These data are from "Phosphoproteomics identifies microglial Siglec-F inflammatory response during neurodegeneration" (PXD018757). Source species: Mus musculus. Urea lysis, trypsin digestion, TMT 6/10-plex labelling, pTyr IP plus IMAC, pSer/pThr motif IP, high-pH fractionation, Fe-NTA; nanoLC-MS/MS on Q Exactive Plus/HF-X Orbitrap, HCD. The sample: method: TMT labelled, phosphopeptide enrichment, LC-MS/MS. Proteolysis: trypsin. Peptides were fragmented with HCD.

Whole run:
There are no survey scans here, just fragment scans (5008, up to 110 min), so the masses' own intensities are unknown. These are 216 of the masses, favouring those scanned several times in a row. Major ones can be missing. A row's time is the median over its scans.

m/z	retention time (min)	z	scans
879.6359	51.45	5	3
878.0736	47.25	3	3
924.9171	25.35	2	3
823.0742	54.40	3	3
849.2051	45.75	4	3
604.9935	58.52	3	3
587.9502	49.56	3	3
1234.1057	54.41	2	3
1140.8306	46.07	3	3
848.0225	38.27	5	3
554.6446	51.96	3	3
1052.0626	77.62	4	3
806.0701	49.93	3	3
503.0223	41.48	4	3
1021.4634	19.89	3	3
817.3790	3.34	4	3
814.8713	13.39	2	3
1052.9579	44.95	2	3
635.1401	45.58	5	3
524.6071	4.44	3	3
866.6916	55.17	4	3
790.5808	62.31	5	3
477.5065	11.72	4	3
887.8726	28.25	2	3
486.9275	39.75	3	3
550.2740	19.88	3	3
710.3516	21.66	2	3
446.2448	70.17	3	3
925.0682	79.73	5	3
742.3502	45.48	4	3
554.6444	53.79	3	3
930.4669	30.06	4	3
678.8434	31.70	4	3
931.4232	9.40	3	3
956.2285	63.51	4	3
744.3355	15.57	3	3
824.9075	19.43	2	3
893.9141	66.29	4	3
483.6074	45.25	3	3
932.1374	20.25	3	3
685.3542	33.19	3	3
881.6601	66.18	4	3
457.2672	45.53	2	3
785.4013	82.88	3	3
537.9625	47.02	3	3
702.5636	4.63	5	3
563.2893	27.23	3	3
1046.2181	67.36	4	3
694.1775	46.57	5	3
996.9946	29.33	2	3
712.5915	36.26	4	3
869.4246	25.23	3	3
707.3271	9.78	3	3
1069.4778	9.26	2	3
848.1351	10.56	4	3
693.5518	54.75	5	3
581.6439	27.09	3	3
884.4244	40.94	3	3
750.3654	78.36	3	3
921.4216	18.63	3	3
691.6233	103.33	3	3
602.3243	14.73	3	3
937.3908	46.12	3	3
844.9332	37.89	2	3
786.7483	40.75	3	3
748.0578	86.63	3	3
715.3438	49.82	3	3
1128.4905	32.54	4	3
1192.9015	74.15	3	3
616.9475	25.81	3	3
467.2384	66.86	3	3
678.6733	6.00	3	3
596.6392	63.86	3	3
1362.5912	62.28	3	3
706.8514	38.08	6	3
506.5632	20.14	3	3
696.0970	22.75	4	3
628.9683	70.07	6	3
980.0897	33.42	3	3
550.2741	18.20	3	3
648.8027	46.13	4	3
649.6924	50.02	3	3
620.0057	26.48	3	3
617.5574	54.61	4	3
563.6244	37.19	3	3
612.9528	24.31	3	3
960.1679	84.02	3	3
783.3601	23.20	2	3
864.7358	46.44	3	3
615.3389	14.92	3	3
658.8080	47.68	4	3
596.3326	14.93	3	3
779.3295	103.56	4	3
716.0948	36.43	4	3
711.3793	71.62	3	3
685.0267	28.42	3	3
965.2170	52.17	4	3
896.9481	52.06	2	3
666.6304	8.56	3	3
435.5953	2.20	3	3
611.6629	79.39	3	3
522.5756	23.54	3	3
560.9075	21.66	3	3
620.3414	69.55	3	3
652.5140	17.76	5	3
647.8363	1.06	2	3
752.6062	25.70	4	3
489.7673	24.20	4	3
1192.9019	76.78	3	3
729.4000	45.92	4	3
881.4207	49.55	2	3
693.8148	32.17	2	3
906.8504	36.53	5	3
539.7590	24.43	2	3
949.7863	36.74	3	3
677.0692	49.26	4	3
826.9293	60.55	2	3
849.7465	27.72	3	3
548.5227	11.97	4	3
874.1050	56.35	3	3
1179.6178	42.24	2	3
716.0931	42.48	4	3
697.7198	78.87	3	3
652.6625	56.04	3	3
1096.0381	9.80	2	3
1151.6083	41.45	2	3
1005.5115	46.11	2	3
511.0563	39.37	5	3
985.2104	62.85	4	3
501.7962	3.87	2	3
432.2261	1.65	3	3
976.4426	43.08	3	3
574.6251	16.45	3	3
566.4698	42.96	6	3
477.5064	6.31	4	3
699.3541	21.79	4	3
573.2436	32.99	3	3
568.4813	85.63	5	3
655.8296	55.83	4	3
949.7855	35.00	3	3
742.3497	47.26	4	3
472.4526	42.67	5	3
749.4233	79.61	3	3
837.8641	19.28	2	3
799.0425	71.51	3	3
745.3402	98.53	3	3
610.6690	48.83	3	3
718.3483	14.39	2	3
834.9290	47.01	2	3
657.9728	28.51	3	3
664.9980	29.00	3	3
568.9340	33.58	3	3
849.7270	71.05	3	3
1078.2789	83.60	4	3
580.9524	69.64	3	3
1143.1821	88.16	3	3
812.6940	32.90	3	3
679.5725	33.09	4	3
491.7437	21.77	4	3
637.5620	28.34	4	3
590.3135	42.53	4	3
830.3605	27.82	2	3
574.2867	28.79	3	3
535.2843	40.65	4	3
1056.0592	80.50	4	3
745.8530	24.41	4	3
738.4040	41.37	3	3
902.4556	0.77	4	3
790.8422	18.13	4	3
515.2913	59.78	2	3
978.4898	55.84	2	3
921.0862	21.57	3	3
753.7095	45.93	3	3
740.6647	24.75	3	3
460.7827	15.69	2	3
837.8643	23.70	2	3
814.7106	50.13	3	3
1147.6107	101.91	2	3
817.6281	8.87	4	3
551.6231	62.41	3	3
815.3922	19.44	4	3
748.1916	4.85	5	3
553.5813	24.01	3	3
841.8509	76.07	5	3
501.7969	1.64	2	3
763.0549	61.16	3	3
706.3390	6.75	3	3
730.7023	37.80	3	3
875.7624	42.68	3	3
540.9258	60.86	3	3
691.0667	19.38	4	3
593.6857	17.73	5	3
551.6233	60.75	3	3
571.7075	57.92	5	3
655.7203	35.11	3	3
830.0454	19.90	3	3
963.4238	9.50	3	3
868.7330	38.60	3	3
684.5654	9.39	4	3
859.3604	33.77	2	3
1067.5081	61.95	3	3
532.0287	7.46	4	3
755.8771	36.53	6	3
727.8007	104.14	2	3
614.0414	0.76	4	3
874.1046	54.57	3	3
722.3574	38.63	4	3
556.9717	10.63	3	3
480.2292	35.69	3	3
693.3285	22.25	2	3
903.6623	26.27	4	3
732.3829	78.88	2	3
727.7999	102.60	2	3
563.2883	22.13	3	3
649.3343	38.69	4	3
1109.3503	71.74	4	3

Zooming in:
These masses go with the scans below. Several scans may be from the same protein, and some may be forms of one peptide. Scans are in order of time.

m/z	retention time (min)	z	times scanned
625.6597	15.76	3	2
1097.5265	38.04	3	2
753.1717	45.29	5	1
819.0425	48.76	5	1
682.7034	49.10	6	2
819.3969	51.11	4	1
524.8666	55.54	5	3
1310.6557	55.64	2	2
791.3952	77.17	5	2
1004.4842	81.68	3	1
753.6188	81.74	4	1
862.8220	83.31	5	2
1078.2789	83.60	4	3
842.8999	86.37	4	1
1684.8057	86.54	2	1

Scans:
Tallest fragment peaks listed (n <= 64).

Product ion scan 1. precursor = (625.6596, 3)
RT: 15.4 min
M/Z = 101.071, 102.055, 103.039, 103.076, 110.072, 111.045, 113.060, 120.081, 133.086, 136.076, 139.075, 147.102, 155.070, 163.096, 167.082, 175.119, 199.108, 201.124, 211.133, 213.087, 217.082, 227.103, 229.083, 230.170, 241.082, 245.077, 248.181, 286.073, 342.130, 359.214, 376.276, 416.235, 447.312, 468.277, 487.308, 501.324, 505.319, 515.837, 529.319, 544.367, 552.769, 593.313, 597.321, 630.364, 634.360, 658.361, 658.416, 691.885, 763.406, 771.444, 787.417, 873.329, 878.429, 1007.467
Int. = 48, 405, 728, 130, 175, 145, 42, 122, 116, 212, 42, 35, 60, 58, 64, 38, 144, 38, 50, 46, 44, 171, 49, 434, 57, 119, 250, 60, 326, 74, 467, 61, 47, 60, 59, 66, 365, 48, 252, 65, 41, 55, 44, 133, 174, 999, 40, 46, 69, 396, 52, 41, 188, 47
Matches: {"[TMT6plex]-EGLELPEDEEEK[TMT6plex]": 0.99}
From: Heat shock protein HSP 90-alpha (Hsp90aa1, P07901) (or a close relative)
Ions assigned:
102.055  imm E
199.108  int PE-CO
217.082  int ED-CO
227.103  int PE
230.170  tag ion
245.077  int ED
342.130  int PED
359.214  b1
376.276  y1
416.235  b2
487.308  y2-H2O
501.324  a3
505.319  y2
529.319  b3
552.769  y7²⁺
630.364  a4
634.360  y3
658.361  b4
763.406  y4
771.444  b5
878.429  y5
1007.467  y6

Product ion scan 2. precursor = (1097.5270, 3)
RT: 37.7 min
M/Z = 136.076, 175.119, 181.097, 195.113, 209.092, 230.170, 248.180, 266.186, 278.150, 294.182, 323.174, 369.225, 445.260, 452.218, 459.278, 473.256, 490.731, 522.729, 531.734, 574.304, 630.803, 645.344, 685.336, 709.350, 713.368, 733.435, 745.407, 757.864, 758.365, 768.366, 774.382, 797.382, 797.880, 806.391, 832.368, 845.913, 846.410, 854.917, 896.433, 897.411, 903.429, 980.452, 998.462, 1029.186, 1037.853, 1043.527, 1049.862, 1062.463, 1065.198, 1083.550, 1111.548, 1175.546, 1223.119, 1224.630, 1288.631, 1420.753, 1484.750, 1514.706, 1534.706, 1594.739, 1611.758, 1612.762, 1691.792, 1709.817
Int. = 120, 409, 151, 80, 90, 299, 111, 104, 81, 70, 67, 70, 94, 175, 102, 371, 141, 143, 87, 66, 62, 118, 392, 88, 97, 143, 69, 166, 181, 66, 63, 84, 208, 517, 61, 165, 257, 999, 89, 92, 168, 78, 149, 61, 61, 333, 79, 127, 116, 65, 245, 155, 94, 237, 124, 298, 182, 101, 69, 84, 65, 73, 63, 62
Matches: {"[TMT6plex]-GGEPDM[Oxidation]ETLILT[Phospho]PPPGTAGLDEEGEAGRR": 0.99}
From: Apical junction component 1 homolog (Ajm1, A2AJA9)
Ions assigned:
175.119  y1
195.113  int PP
230.170  tag ion
323.174  y6²⁺
445.260  a3
452.218  y8²⁺
459.278  y4
473.256  b3
645.344  y6
685.336  b5
757.864  y15²⁺
758.365  y15²⁺+i
774.382  y7
797.382  y16-H2O²⁺
797.880  y16-NH3²⁺
806.391  y16²⁺
832.368  b6
845.913  y17-H2O²⁺
846.410  y17-NH3²⁺
854.917  y17²⁺
896.433  y18-H3PO4²⁺
897.411  b7-CH4SO
903.429  y8
998.462  b8-CH4SO
1062.463  b8
1111.548  b9-CH4SO
1175.546  b9
1224.630  b10-CH4SO
1288.631  b10
1484.750  b12-H3PO4
1594.739  y16-NH3
1691.792  y17-NH3

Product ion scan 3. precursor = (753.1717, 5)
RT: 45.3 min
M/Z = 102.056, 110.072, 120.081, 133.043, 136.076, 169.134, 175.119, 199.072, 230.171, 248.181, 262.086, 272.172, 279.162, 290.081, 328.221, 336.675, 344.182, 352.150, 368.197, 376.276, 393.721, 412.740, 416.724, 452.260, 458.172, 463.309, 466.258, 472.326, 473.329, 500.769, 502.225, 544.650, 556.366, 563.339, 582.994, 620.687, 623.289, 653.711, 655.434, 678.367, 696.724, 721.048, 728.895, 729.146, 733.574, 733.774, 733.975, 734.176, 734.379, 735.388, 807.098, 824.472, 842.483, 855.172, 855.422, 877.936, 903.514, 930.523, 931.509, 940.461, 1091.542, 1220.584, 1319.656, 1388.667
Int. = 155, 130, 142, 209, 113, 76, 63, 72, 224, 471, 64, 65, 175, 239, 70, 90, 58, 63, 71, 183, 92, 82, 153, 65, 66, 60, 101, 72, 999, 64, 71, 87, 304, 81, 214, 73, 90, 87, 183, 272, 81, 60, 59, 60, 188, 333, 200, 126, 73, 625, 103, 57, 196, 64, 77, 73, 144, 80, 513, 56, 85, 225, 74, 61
Matches: not identified

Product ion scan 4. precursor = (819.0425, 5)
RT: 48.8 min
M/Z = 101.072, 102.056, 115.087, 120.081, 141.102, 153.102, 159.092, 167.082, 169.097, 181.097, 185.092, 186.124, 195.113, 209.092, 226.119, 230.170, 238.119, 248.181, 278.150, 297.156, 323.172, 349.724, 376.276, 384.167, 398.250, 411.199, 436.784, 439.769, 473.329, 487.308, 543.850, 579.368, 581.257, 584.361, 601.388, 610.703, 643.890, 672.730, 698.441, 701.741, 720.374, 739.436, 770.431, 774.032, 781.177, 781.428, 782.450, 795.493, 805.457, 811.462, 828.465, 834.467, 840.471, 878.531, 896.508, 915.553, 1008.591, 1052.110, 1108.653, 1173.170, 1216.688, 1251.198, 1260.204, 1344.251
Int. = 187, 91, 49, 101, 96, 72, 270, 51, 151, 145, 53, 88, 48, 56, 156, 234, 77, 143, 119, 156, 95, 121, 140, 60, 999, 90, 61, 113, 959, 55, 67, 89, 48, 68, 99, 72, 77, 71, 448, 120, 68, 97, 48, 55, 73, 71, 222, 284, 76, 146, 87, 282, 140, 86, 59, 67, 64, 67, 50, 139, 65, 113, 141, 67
Matches: {"[TMT6plex]-DK[TMT6plex]VATLAEGK[TMT6plex]EWSLESSPAQNWT[Phospho]PPQPK[TMT6plex]": 0.98}
From: ADP-ribosylation factor GTPase-activating protein 1 (Arfgap1, Q9EPJ9)
Ions assigned:
101.072  imm Q
102.056  imm E
141.102  int PA-CO
159.092  imm W
167.082  int SP-H2O
169.097  int PA
185.092  int SP
195.113  int PP
226.119  int PQ
230.170  tag ion
297.156  int PAQ
323.172  int PPQ
349.724  y4²⁺
376.276  y1
398.250  y5²⁺
411.199  int PAQN
436.784  b4²⁺
439.769  y6-H3PO4²⁺
473.329  y2
487.308  b5²⁺
543.850  b6²⁺
579.368  b7²⁺
584.361  y3-NH3
601.388  y3
610.703  b11³⁺
643.890  b8²⁺
672.730  b12³⁺
698.441  y4
701.741  b13³⁺
739.436  b14³⁺
781.428  y12-H3PO4²⁺
782.450  b15³⁺
795.493  y5
811.462  b16³⁺
840.471  b17³⁺
878.531  y6-H3PO4
896.508  b19³⁺
915.553  b11²⁺
1008.591  b12²⁺
1052.110  b13²⁺
1108.653  b14²⁺
1173.170  b15²⁺
1216.688  b16²⁺
1251.198  b17-H2O²⁺
1260.204  b17²⁺
1344.251  b19²⁺

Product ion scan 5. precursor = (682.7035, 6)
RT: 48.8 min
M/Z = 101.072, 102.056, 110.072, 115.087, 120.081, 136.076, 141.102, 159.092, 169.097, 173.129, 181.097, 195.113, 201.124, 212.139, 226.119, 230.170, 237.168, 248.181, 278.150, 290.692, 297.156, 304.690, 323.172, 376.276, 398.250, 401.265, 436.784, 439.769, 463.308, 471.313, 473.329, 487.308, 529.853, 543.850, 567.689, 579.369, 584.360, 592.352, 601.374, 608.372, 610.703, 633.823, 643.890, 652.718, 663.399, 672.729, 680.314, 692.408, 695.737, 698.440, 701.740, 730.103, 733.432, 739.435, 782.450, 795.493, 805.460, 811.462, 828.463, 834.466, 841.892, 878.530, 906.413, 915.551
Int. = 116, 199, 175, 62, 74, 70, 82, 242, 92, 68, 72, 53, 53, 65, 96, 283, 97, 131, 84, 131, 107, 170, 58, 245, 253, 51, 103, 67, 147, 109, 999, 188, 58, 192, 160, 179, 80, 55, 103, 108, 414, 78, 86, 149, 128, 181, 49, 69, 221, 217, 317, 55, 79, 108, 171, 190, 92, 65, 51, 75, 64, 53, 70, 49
The same neutral mass as scan 4, in a different charge state and at about the same time. The peaks in common include that scan's b14³⁺, b15³⁺, b16³⁺, y1, y2, y4, y5 and y5²⁺.
Matches: {"[TMT6plex]-DK[TMT6plex]VATLAEGK[TMT6plex]EWSLESSPAQNWT[Phospho]PPQPK[TMT6plex]": 0.90, "[TMT6plex]-DK[TMT6plex]VATLAEGK[TMT6plex]EWSLESS[Phospho]PAQNWTPPQPK[TMT6plex]": 0.05}
The peaks do not settle the modification site.
From: ADP-ribosylation factor GTPase-activating protein 1 (Arfgap1, Q9EPJ9)
Ions assigned (first sequence):
101.072  imm Q
102.056  imm E
141.102  int PA-CO
159.092  imm W
169.097  int PA
173.129  int SL-CO
195.113  int PP
201.124  int SL
226.119  int PQ
230.170  tag ion
237.168  y2²⁺
297.156  int PAQ
323.172  int PPQ
376.276  y1
398.250  y5²⁺
401.265  b3²⁺
436.784  b4²⁺
439.769  y6-H3PO4²⁺
473.329  y2
487.308  b5²⁺
543.850  b6²⁺
567.689  b10³⁺
579.369  b7²⁺
584.360  y3-NH3
610.703  b11³⁺
643.890  b8²⁺
663.399  b9-H2O²⁺
672.729  b12³⁺
698.440  y4
701.740  b13³⁺
739.435  b14³⁺
782.450  b15³⁺
795.493  y5
811.462  b16³⁺
878.530  y6-H3PO4
915.551  b11²⁺

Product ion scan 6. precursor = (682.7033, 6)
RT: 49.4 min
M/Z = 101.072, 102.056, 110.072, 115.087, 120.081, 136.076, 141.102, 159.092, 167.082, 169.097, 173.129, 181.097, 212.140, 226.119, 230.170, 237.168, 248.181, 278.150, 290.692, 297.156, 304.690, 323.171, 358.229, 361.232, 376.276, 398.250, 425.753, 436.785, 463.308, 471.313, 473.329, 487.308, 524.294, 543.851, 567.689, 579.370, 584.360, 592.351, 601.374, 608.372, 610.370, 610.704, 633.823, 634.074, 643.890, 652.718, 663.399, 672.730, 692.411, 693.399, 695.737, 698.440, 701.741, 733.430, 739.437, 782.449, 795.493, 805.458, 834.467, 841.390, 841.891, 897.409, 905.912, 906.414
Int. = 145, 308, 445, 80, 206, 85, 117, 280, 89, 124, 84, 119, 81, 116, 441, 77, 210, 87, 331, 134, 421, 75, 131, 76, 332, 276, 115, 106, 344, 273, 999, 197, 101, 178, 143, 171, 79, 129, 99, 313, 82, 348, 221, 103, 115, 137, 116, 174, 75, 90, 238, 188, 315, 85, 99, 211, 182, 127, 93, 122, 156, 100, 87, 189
Matches: {"[TMT6plex]-DK[TMT6plex]VATLAEGK[TMT6plex]EWSLESSPAQNWT[Phospho]PPQPK[TMT6plex]": 0.45, "[TMT6plex]-DK[TMT6plex]VATLAEGK[TMT6plex]EWSLESS[Phospho]PAQNWTPPQPK[TMT6plex]": 0.35, "[TMT6plex]-DK[TMT6plex]VATLAEGK[TMT6plex]EWSLES[Phospho]SPAQNWTPPQPK[TMT6plex]": 0.10, "[TMT6plex]-DK[TMT6plex]VATLAEGK[TMT6plex]EWS[Phospho]LESSPAQNWTPPQPK[TMT6plex]": 0.10}
The peaks do not settle the modification site.
From: ADP-ribosylation factor GTPase-activating protein 1 (Arfgap1, Q9EPJ9)
Ions assigned (first sequence):
101.072  imm Q
102.056  imm E
159.092  imm W
230.170  tag ion
237.168  y2²⁺
297.156  int PAQ
323.171  int PPQ
376.276  y1
398.250  y5²⁺
436.785  b4²⁺
473.329  y2
487.308  b5²⁺
543.851  b6²⁺
567.689  b10³⁺
579.370  b7²⁺
584.360  y3-NH3
610.704  b11³⁺
643.890  b8²⁺
663.399  b9-H2O²⁺
672.730  b12³⁺
698.440  y4
701.741  b13³⁺
739.437  b14³⁺
782.449  b15³⁺
795.493  y5

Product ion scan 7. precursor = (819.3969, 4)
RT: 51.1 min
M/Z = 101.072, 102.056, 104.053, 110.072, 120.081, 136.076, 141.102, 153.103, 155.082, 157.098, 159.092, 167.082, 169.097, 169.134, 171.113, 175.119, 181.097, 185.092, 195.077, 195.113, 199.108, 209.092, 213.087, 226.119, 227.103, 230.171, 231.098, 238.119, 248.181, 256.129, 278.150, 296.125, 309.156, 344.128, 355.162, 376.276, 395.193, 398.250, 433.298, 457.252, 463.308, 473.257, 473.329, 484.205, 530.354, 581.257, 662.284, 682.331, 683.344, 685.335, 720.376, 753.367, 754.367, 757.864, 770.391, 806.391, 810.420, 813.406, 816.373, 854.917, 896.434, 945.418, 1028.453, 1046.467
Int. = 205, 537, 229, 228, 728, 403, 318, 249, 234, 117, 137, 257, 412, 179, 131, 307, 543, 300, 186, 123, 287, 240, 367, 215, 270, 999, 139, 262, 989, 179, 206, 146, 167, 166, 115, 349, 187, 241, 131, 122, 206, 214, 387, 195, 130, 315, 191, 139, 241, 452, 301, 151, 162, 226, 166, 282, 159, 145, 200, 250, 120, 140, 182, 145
Relative to scan 2, the neutral mass is about 16.00 Da lighter. The peaks in common include scan 2's b3, b5, y1, y15²⁺, y16²⁺ and y17²⁺. Moved by the same mass: scan 2's b6 to 816.373, b8 to 1046.467.
Matches: {"[TMT6plex]-GGEPDMETLILT[Phospho]PPPGTAGLDEEGEAGRR": 0.90}
From: Apical junction component 1 homolog (Ajm1, A2AJA9)
Ions assigned:
102.056  imm E
104.053  imm M
175.119  y1
230.171  tag ion
473.257  b3
685.335  b5
757.864  y15²⁺
806.391  y16²⁺
816.373  b6
854.917  y17²⁺
896.434  y18-H3PO4²⁺
945.418  b7
1028.453  b8-H2O
1046.467  b8

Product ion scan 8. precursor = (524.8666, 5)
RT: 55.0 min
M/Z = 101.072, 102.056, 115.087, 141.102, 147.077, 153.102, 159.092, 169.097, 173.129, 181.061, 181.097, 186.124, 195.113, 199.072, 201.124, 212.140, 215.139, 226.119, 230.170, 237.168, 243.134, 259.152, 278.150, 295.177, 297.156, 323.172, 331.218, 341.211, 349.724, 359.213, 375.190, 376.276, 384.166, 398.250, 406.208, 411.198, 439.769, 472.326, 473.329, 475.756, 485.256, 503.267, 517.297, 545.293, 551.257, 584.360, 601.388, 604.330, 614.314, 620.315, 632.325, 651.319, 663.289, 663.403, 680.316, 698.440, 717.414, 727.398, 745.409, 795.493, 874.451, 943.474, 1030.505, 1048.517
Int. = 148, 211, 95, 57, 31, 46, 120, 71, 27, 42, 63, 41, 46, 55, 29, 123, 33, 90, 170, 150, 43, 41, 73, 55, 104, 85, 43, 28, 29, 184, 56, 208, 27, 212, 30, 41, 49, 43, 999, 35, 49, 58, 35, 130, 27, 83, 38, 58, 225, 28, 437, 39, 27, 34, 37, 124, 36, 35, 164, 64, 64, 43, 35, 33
Compared with scan 4, the neutral mass is about 1470.88 Da lighter. Recurring here: that scan's y1, y2, y3, y4, y4²⁺, y5 and y5²⁺.
Matches: {"[TMT6plex]-EWSLESSPAQNWT[Phospho]PPQPK[TMT6plex]": 0.98}
From: ADP-ribosylation factor GTPase-activating protein 1 (Arfgap1, Q9EPJ9)
Ions assigned:
101.072  imm Q
102.056  imm E
141.102  int PA-CO
159.092  imm W
169.097  int PA
173.129  int SL-CO
195.113  int PP
201.124  int SL
215.139  int LE-CO
226.119  int PQ
230.170  tag ion
237.168  y2²⁺
243.134  int LE
297.156  int PAQ
323.172  int PPQ
331.218  a1
341.211  y4-NH3²⁺
349.724  y4²⁺
359.213  b1
376.276  y1
398.250  y5²⁺
411.198  int PAQN
439.769  y6-H3PO4²⁺
473.329  y2
517.297  a2
545.293  b2
584.360  y3-NH3
601.388  y3
604.330  a3
614.314  b3-H2O
632.325  b3
698.440  y4
717.414  a4
727.398  b4-H2O
745.409  b4
795.493  y5
874.451  b5
943.474  b6-H2O
1030.505  b7-H2O
1048.517  b7

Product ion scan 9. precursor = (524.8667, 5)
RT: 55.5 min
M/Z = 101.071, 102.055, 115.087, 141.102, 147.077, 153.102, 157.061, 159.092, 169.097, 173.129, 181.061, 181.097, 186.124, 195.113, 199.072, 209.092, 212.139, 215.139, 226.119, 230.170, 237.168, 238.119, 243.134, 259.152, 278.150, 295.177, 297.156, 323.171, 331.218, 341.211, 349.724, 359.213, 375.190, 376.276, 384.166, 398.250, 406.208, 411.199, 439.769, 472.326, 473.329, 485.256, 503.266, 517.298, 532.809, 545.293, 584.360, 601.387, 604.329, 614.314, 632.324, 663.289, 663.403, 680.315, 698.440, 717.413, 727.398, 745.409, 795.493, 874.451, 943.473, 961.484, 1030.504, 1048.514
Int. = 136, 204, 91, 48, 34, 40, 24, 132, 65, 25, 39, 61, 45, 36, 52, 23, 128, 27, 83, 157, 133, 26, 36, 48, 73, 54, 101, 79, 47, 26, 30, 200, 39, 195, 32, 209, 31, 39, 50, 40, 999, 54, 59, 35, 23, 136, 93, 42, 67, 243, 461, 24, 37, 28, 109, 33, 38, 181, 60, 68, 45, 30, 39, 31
The same precursor as scan 8. Recurring here: scan 8's y1, y2, y2²⁺, y3, y4, y4²⁺, y5 and y5²⁺.
Matches: {"[TMT6plex]-EWSLESSPAQNWT[Phospho]PPQPK[TMT6plex]": 0.99}
From: ADP-ribosylation factor GTPase-activating protein 1 (Arfgap1, Q9EPJ9)
Ions assigned:
101.071  imm Q
102.055  imm E
141.102  int PA-CO
159.092  imm W
169.097  int PA
195.113  int PP
215.139  int LE-CO
226.119  int PQ
230.170  tag ion
237.168  y2²⁺
243.134  int LE
297.156  int PAQ
323.171  int PPQ
331.218  a1
341.211  y4-NH3²⁺
349.724  y4²⁺
359.213  b1
376.276  y1
398.250  y5²⁺
411.199  int PAQN
439.769  y6-H3PO4²⁺
473.329  y2
517.298  a2
532.809  y7-H3PO4²⁺
545.293  b2
584.360  y3-NH3
601.387  y3
604.329  a3
614.314  b3-H2O
632.324  b3
698.440  y4
717.413  a4
727.398  b4-H2O
745.409  b4
795.493  y5
874.451  b5
943.473  b6-H2O
961.484  b6
1030.504  b7-H2O
1048.514  b7

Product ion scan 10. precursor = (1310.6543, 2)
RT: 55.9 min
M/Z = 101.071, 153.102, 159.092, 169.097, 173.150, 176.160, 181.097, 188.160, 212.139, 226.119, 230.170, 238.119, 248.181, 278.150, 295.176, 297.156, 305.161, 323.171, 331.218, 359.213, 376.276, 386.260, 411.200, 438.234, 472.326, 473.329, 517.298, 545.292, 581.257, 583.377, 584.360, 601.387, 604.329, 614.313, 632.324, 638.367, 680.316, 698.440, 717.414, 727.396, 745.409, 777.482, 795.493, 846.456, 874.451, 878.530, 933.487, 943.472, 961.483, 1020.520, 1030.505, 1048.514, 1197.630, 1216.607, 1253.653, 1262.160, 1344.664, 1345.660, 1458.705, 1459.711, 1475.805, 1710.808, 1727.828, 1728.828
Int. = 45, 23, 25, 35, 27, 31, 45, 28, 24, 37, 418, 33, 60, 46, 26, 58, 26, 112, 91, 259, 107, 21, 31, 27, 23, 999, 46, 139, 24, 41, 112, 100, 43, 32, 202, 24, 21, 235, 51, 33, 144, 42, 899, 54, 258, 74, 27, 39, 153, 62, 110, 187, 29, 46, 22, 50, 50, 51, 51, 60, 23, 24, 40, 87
The same neutral mass as scan 8, at another charge. Shared peaks include that scan's b4, b5, b7, y1, y2, y3, y4 and y5.
Matches: {"[TMT6plex]-EWSLESSPAQNWT[Phospho]PPQPK[TMT6plex]": 0.99}
From: ADP-ribosylation factor GTPase-activating protein 1 (Arfgap1, Q9EPJ9)
Ions assigned:
101.071  imm Q
159.092  imm W
169.097  int PA
226.119  int PQ
230.170  tag ion
297.156  int PAQ
323.171  int PPQ
331.218  a1
359.213  b1
376.276  y1
411.200  int PAQN
473.329  y2
517.298  a2
545.292  b2
583.377  y3-H2O
584.360  y3-NH3
601.387  y3
604.329  a3
614.313  b3-H2O
632.324  b3
698.440  y4
717.414  a4
727.396  b4-H2O
745.409  b4
795.493  y5
846.456  a5
874.451  b5
878.530  y6-H3PO4
933.487  a6
943.472  b6-H2O
961.483  b6
1020.520  a7
1030.505  b7-H2O
1048.514  b7
1216.607  b9
1344.664  b10
1345.660  b10+i
1458.705  b11
1459.711  b11+i
1727.828  b13-H3PO4
1728.828  y13-H2O

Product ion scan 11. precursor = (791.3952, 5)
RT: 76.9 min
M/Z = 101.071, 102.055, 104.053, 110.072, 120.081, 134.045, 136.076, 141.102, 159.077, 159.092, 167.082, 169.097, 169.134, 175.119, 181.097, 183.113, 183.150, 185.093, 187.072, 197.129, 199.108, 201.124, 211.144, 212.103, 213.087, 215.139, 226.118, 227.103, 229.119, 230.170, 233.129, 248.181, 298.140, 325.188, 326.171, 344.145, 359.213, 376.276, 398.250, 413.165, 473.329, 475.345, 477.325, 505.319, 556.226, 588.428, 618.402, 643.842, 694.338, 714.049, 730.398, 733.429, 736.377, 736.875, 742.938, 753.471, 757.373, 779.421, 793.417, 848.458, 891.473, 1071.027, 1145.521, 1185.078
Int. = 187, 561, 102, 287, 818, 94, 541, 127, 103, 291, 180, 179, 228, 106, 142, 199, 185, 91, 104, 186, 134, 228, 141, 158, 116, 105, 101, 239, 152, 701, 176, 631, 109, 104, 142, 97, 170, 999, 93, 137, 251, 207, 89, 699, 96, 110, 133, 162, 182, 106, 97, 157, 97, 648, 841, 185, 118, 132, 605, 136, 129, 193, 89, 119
Matches: {"[TMT6plex]-EPWDGK[TMT6plex]DGELPVEDDIDLS[Phospho]DVELDDLEK[TMT6plex]": 0.90}
From: Protein disulfide-isomerase A6 (Pdia6, Q922R8)
Ions assigned:
102.055  imm E
159.092  imm W
230.170  tag ion
326.171  int PVE
344.145  int VED
359.213  b1
376.276  y1
505.319  y2
556.226  int PVEDD
618.402  y3
643.842  b7²⁺
733.429  y4
736.875  b9²⁺
757.373  b4
793.417  b10²⁺
848.458  y5
891.473  b12²⁺
1071.027  b15²⁺
1185.078  b17²⁺

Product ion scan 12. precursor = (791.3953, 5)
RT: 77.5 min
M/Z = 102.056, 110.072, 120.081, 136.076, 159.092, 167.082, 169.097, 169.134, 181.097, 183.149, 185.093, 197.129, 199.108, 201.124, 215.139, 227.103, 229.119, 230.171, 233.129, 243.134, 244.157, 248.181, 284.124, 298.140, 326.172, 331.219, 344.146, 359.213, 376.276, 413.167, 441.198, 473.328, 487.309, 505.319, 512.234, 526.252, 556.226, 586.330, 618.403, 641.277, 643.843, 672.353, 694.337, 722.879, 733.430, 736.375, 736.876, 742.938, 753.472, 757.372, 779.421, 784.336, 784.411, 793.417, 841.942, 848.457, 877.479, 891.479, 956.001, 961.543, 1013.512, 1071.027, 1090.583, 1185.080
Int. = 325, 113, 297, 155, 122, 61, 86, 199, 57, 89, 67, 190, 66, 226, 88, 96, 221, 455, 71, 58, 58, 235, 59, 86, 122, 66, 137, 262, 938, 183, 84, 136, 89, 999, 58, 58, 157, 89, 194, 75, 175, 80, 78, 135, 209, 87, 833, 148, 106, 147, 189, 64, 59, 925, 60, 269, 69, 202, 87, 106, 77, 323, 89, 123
The same precursor as scan 11. The peaks in common include scan 11's b12²⁺, b15²⁺, b17²⁺, y1, y2, y3, y4 and y5.
Matches: {"[TMT6plex]-EPWDGK[TMT6plex]DGELPVEDDIDLS[Phospho]DVELDDLEK[TMT6plex]": 0.99}
From: Protein disulfide-isomerase A6 (Pdia6, Q922R8)
Ions assigned:
102.056  imm E
159.092  imm W
169.134  int PV-CO
197.129  int PV
201.124  int VE-CO
215.139  int EL-CO
229.119  int VE
230.171  tag ion
243.134  int EL
244.157  y2-H2O²⁺
326.172  int PVE
331.219  a1
344.146  int VED
359.213  b1
376.276  y1
441.198  int PVED
487.309  y2-H2O
505.319  y2
556.226  int PVEDD
586.330  b6²⁺
618.403  y3
643.843  b7²⁺
672.353  b8²⁺
733.430  y4
736.876  b9²⁺
757.372  b4
784.411  b10-H2O²⁺
793.417  b10²⁺
841.942  b11²⁺
848.457  y5
891.479  b12²⁺
956.001  b13²⁺
961.543  y6
1013.512  b14²⁺
1071.027  b15²⁺
1090.583  y7
1185.080  b17²⁺

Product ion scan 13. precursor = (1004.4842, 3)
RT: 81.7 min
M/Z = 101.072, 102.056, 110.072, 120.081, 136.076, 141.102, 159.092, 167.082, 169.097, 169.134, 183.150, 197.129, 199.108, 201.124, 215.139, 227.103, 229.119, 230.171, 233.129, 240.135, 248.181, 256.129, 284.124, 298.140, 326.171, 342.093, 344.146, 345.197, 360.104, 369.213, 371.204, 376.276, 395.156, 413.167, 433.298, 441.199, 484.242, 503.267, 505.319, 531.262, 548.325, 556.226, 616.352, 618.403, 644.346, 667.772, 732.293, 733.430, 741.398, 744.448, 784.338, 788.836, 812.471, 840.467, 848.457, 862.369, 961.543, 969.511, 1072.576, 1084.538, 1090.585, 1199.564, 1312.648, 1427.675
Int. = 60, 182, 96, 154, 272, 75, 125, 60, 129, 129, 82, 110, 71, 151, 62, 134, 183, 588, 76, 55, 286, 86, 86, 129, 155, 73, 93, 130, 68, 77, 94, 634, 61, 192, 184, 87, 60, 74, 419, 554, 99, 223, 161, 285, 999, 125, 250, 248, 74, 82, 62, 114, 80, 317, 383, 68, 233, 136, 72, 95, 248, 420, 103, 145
Against scan 11, the neutral mass is about 941.51 Da lighter. Shared peaks include that scan's y1, y2, y3, y4 and y5.
Matches: {"[TMT6plex]-DGELPVEDDIDLS[Phospho]DVELDDLEK[TMT6plex]": 0.99}
From: Protein disulfide-isomerase A6 (Pdia6, Q922R8)
Ions assigned:
102.056  imm E
169.134  int PV-CO
197.129  int PV
201.124  int VE-CO
229.119  int VE
230.171  tag ion
326.171  int PVE
342.093  int EDD-H2O
344.146  int VED
345.197  b1
360.104  int EDD
376.276  y1
441.199  int PVED
503.267  a3
505.319  y2
531.262  b3
556.226  int PVEDD
616.352  a4
618.403  y3
644.346  b4
733.430  y4
741.398  b5
812.471  a6
840.467  b6
848.457  y5
961.543  y6
969.511  b7
1072.576  y7-H2O
1084.538  b8
1090.585  y7
1199.564  b9
1312.648  b10
1427.675  b11

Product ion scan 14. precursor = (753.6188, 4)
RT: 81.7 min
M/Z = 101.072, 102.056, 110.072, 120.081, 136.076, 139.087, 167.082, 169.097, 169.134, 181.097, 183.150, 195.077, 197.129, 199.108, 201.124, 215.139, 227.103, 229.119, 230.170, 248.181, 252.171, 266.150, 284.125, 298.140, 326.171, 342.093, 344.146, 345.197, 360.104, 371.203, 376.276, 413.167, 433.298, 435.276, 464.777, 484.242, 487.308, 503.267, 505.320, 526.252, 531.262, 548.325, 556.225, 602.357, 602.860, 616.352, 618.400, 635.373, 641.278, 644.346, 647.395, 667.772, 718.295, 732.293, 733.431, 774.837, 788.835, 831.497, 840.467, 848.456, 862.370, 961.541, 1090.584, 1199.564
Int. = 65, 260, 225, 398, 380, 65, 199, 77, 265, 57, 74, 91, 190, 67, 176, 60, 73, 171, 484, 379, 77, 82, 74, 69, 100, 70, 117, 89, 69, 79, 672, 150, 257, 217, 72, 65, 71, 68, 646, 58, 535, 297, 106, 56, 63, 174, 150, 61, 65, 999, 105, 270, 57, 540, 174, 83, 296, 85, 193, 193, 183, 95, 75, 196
Same neutral mass as scan 13, at another charge and at about the same time. The peaks in common include scan 13's b9, y1, y2, y3, y4, y5, y6 and y7.
Matches: {"[TMT6plex]-DGELPVEDDIDLS[Phospho]DVELDDLEK[TMT6plex]": 0.99}
From: Protein disulfide-isomerase A6 (Pdia6, Q922R8)
Ions assigned:
102.056  imm E
230.170  tag ion
326.171  int PVE
342.093  int EDD-H2O
344.146  int VED
345.197  b1
360.104  int EDD
376.276  y1
487.308  y2-H2O
503.267  a3
505.320  y2
531.262  b3
556.225  int PVEDD
616.352  a4
618.400  y3
644.346  b4
733.431  y4
840.467  b6
848.456  y5
961.541  y6
1090.584  y7
1199.564  b9

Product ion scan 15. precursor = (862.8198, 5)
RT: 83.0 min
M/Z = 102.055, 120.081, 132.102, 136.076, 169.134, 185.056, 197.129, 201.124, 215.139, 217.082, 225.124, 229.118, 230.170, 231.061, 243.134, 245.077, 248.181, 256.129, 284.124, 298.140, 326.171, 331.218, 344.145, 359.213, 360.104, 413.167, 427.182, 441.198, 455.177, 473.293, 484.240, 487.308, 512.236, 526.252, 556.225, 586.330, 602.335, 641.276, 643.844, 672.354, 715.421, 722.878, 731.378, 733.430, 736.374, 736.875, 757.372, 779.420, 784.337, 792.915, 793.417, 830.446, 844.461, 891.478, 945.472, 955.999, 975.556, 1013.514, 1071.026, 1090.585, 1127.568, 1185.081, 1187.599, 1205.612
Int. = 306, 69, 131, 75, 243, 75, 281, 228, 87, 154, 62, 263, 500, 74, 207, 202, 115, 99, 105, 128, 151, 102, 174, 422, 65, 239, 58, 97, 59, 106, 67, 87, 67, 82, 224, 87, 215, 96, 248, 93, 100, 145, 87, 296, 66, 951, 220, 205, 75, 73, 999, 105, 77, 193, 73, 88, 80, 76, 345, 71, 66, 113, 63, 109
Against scan 12, the neutral mass is about 357.12 Da heavier. Recurring here: scan 12's b8²⁺, b9²⁺, b10²⁺, b12²⁺, b13²⁺, b14²⁺, b15²⁺ and b17²⁺.
Matches: {"[TMT6plex]-EPWDGK[TMT6plex]DGELPVEDDIDLS[Phospho]DVELDDLEK[TMT6plex]DEL": 0.99}
From: Protein disulfide-isomerase A6 (Pdia6, Q922R8)
Ions assigned:
102.055  imm E
132.102  y1
169.134  int PV-CO
197.129  int PV
201.124  int VE-CO
217.082  int ED-CO
229.118  int VE
230.170  tag ion
231.061  int DD
243.134  y2-H2O
245.077  int ED
326.171  int PVE
331.218  a1
344.145  int VED
359.213  b1
360.104  int EDD
441.198  int PVED
473.293  int K[TMT6plex]D
487.308  int EK[TMT6plex]
556.225  int PVEDD
586.330  b6²⁺
602.335  int EK[TMT6plex]D
643.844  b7²⁺
672.354  b8²⁺
715.421  y4-H2O
731.378  int EK[TMT6plex]DE
733.430  y4
736.875  b9²⁺
757.372  b4
793.417  b10²⁺
844.461  y5-H2O
891.478  b12²⁺
955.999  b13²⁺
975.556  y6
1013.514  b14²⁺
1071.026  b15²⁺
1090.585  y7
1127.568  b16²⁺
1185.081  b17²⁺
1187.599  y8-H2O
1205.612  y8

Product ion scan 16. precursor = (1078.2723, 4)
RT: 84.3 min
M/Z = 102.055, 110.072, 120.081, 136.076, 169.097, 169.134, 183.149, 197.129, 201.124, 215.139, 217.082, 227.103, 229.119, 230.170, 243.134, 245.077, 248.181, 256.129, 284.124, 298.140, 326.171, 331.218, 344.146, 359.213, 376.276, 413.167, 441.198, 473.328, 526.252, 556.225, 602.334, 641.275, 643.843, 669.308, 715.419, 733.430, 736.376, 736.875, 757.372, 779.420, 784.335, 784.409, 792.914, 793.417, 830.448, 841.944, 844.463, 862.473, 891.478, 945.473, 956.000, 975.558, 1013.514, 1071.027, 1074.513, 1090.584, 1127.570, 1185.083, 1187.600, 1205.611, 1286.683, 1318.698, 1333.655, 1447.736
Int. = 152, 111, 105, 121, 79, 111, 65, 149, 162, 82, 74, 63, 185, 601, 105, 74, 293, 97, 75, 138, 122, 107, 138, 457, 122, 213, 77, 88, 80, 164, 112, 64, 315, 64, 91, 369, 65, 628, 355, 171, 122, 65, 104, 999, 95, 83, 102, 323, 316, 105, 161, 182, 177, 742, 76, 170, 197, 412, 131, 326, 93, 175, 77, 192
The same neutral mass as scan 15, at another charge. Recurring here: scan 15's b14²⁺, b15²⁺, b16²⁺, b17²⁺, y4, y6, y7 and y8.
Matches: {"[TMT6plex]-EPWDGK[TMT6plex]DGELPVEDDIDLS[Phospho]DVELDDLEK[TMT6plex]DEL": 0.99}
From: Protein disulfide-isomerase A6 (Pdia6, Q922R8)
Ions assigned:
102.055  imm E
169.134  int PV-CO
197.129  int PV
201.124  int VE-CO
217.082  int ED-CO
229.119  int VE
230.170  tag ion
243.134  y2-H2O
245.077  int ED
326.171  int PVE
331.218  a1
344.146  int VED
359.213  b1
441.198  int PVED
556.225  int PVEDD
602.334  int EK[TMT6plex]D
643.843  b7²⁺
669.308  int PVEDDI
715.419  y4-H2O
733.430  y4
736.875  b9²⁺
757.372  b4
784.409  b10-H2O²⁺
793.417  b10²⁺
841.944  b11²⁺
844.463  y5-H2O
862.473  y5
891.478  b12²⁺
956.000  b13²⁺
975.558  y6
1013.514  b14²⁺
1071.027  b15²⁺
1090.584  y7
1127.570  b16²⁺
1185.083  b17²⁺
1187.600  y8-H2O
1205.611  y8
1286.683  b7
1318.698  y9
1333.655  b20-H3PO4²⁺
1447.736  y10

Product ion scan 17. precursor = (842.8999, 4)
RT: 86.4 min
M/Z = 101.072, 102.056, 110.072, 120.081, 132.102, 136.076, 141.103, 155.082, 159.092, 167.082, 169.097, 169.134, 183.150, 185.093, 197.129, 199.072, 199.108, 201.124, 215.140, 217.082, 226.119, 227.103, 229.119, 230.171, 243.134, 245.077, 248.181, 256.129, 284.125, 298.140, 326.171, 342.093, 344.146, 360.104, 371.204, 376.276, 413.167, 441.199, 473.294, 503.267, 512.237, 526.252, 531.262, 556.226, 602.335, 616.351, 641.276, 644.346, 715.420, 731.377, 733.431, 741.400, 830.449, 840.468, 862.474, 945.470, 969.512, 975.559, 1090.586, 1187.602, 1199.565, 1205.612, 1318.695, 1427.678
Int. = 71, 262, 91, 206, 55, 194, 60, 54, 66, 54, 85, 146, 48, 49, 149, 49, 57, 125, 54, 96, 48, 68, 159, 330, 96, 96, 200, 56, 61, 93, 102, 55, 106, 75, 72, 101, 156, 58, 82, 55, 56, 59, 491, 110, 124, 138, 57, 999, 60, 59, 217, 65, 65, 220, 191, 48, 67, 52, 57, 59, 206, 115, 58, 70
Relative to scan 14, the neutral mass is about 357.12 Da heavier. Shared peaks include scan 14's b3, b4, b6 and b9. Moved by the same mass: scan 14's y6 to 1318.695 (y9 here).
Matches: {"[TMT6plex]-DGELPVEDDIDLS[Phospho]DVELDDLEK[TMT6plex]DEL": 0.99}
From: Protein disulfide-isomerase A6 (Pdia6, Q922R8)
Ions assigned:
102.056  imm E
132.102  y1
169.134  int PV-CO
197.129  int PV
201.124  int VE-CO
217.082  int ED-CO
229.119  int VE
230.171  tag ion
243.134  y2-H2O
245.077  int ED
326.171  int PVE
342.093  int EDD-H2O
344.146  int VED
360.104  int EDD
441.199  int PVED
473.294  int K[TMT6plex]D
503.267  a3
531.262  b3
556.226  int PVEDD
602.335  int EK[TMT6plex]D
616.351  a4
644.346  b4
715.420  y4-H2O
731.377  int EK[TMT6plex]DE
733.431  y4
741.400  b5
840.468  b6
862.474  y5
969.512  b7
975.559  y6
1090.586  y7
1187.602  y8-H2O
1199.565  b9
1205.612  y8
1318.695  y9
1427.678  b11

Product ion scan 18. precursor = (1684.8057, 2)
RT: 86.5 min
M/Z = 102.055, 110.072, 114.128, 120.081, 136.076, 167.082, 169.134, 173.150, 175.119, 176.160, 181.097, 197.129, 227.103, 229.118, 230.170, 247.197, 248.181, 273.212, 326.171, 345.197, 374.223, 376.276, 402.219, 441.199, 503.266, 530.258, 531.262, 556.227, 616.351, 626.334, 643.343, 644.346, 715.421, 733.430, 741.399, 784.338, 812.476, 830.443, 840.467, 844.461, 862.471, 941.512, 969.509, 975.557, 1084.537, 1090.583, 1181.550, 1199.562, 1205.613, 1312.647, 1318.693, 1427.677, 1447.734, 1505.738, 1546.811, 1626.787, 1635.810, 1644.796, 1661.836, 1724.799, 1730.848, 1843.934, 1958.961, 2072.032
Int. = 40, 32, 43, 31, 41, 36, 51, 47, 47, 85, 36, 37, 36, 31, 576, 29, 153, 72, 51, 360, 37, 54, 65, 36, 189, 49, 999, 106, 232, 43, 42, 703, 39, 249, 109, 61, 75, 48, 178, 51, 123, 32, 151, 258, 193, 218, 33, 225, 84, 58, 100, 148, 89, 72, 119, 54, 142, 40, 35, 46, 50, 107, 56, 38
Same neutral mass as scan 17, at another charge and at about the same time. The peaks in common include that scan's b9, b11, y4, y5, y6, y7, y8 and y9.
Matches: {"[TMT6plex]-DGELPVEDDIDLS[Phospho]DVELDDLEK[TMT6plex]DEL": 0.99}
From: Protein disulfide-isomerase A6 (Pdia6, Q922R8)
Ions assigned:
102.055  imm E
169.134  int PV-CO
197.129  int PV
229.118  int VE
230.170  tag ion
326.171  int PVE
345.197  b1
374.223  a2
402.219  b2
441.199  int PVED
503.266  a3
531.262  b3
556.227  int PVEDD
616.351  a4
626.334  b4-H2O
644.346  b4
715.421  y4-H2O
733.430  y4
741.399  b5
812.476  a6
840.467  b6
844.461  y5-H2O
862.471  y5
941.512  a7
969.509  b7
975.557  y6
1084.537  b8
1090.583  y7
1181.550  b9-H2O
1199.562  b9
1205.613  y8
1312.647  b10
1318.693  y9
1427.677  b11
1447.734  y10
1505.738  b23-H3PO4²⁺
1546.811  y11
1635.810  p-H3PO4²⁺
1644.796  y12-NH3
1661.836  y12
1724.799  b14-H3PO4
1730.848  y13-H3PO4
1843.934  y14-H3PO4
1958.961  y15-H3PO4
2072.032  y16-H3PO4

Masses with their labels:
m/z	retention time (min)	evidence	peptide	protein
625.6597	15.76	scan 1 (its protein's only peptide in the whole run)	[TMT6plex]-EGLELPEDEEEK[TMT6plex]	Hsp90aa1 (or a close relative) (rests on one peptide)
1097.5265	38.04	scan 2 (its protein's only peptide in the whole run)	[TMT6plex]-GGEPDM[Oxidation]ETLILT[Phospho]PPPGTAGLDEEGEAGRR	Ajm1 (rests on one peptide)
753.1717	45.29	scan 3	unknown	-
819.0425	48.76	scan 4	[TMT6plex]-DK[TMT6plex]VATLAEGK[TMT6plex]EWSLESSPAQNWT[Phospho]PPQPK[TMT6plex]	Arfgap1
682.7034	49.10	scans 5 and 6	[TMT6plex]-DK[TMT6plex]VATLAEGK[TMT6plex]EWSLESSPAQNWT[Phospho]PPQPK[TMT6plex] (site uncertain)	Arfgap1
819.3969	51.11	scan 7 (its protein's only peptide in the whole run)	[TMT6plex]-GGEPDMETLILT[Phospho]PPPGTAGLDEEGEAGRR	Ajm1 (rests on one peptide)
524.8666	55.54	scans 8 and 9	[TMT6plex]-EWSLESSPAQNWT[Phospho]PPQPK[TMT6plex]	Arfgap1
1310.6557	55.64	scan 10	[TMT6plex]-EWSLESSPAQNWT[Phospho]PPQPK[TMT6plex]	Arfgap1
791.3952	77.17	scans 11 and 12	[TMT6plex]-EPWDGK[TMT6plex]DGELPVEDDIDLS[Phospho]DVELDDLEK[TMT6plex]	Pdia6
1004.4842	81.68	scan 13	[TMT6plex]-DGELPVEDDIDLS[Phospho]DVELDDLEK[TMT6plex]	Pdia6
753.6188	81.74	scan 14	[TMT6plex]-DGELPVEDDIDLS[Phospho]DVELDDLEK[TMT6plex]	Pdia6
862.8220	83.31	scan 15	[TMT6plex]-EPWDGK[TMT6plex]DGELPVEDDIDLS[Phospho]DVELDDLEK[TMT6plex]DEL	Pdia6
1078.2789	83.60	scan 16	[TMT6plex]-EPWDGK[TMT6plex]DGELPVEDDIDLS[Phospho]DVELDDLEK[TMT6plex]DEL	Pdia6
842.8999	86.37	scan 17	[TMT6plex]-DGELPVEDDIDLS[Phospho]DVELDDLEK[TMT6plex]DEL	Pdia6
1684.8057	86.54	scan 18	[TMT6plex]-DGELPVEDDIDLS[Phospho]DVELDDLEK[TMT6plex]DEL	Pdia6

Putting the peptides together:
- Scans 4, 5, 6, 8, 9 and 10: 2 peptides of ADP-ribosylation factor GTPase-activating protein 1 (Arfgap1, Q9EPJ9). These scans cover residues 113-140 of its 414 residues.
- Scans 11, 12, 13, 14, 15, 16, 17 and 18: 4 peptides of Protein disulfide-isomerase A6 (Pdia6, Q922R8). These scans cover residues 410-440 of its 440 residues.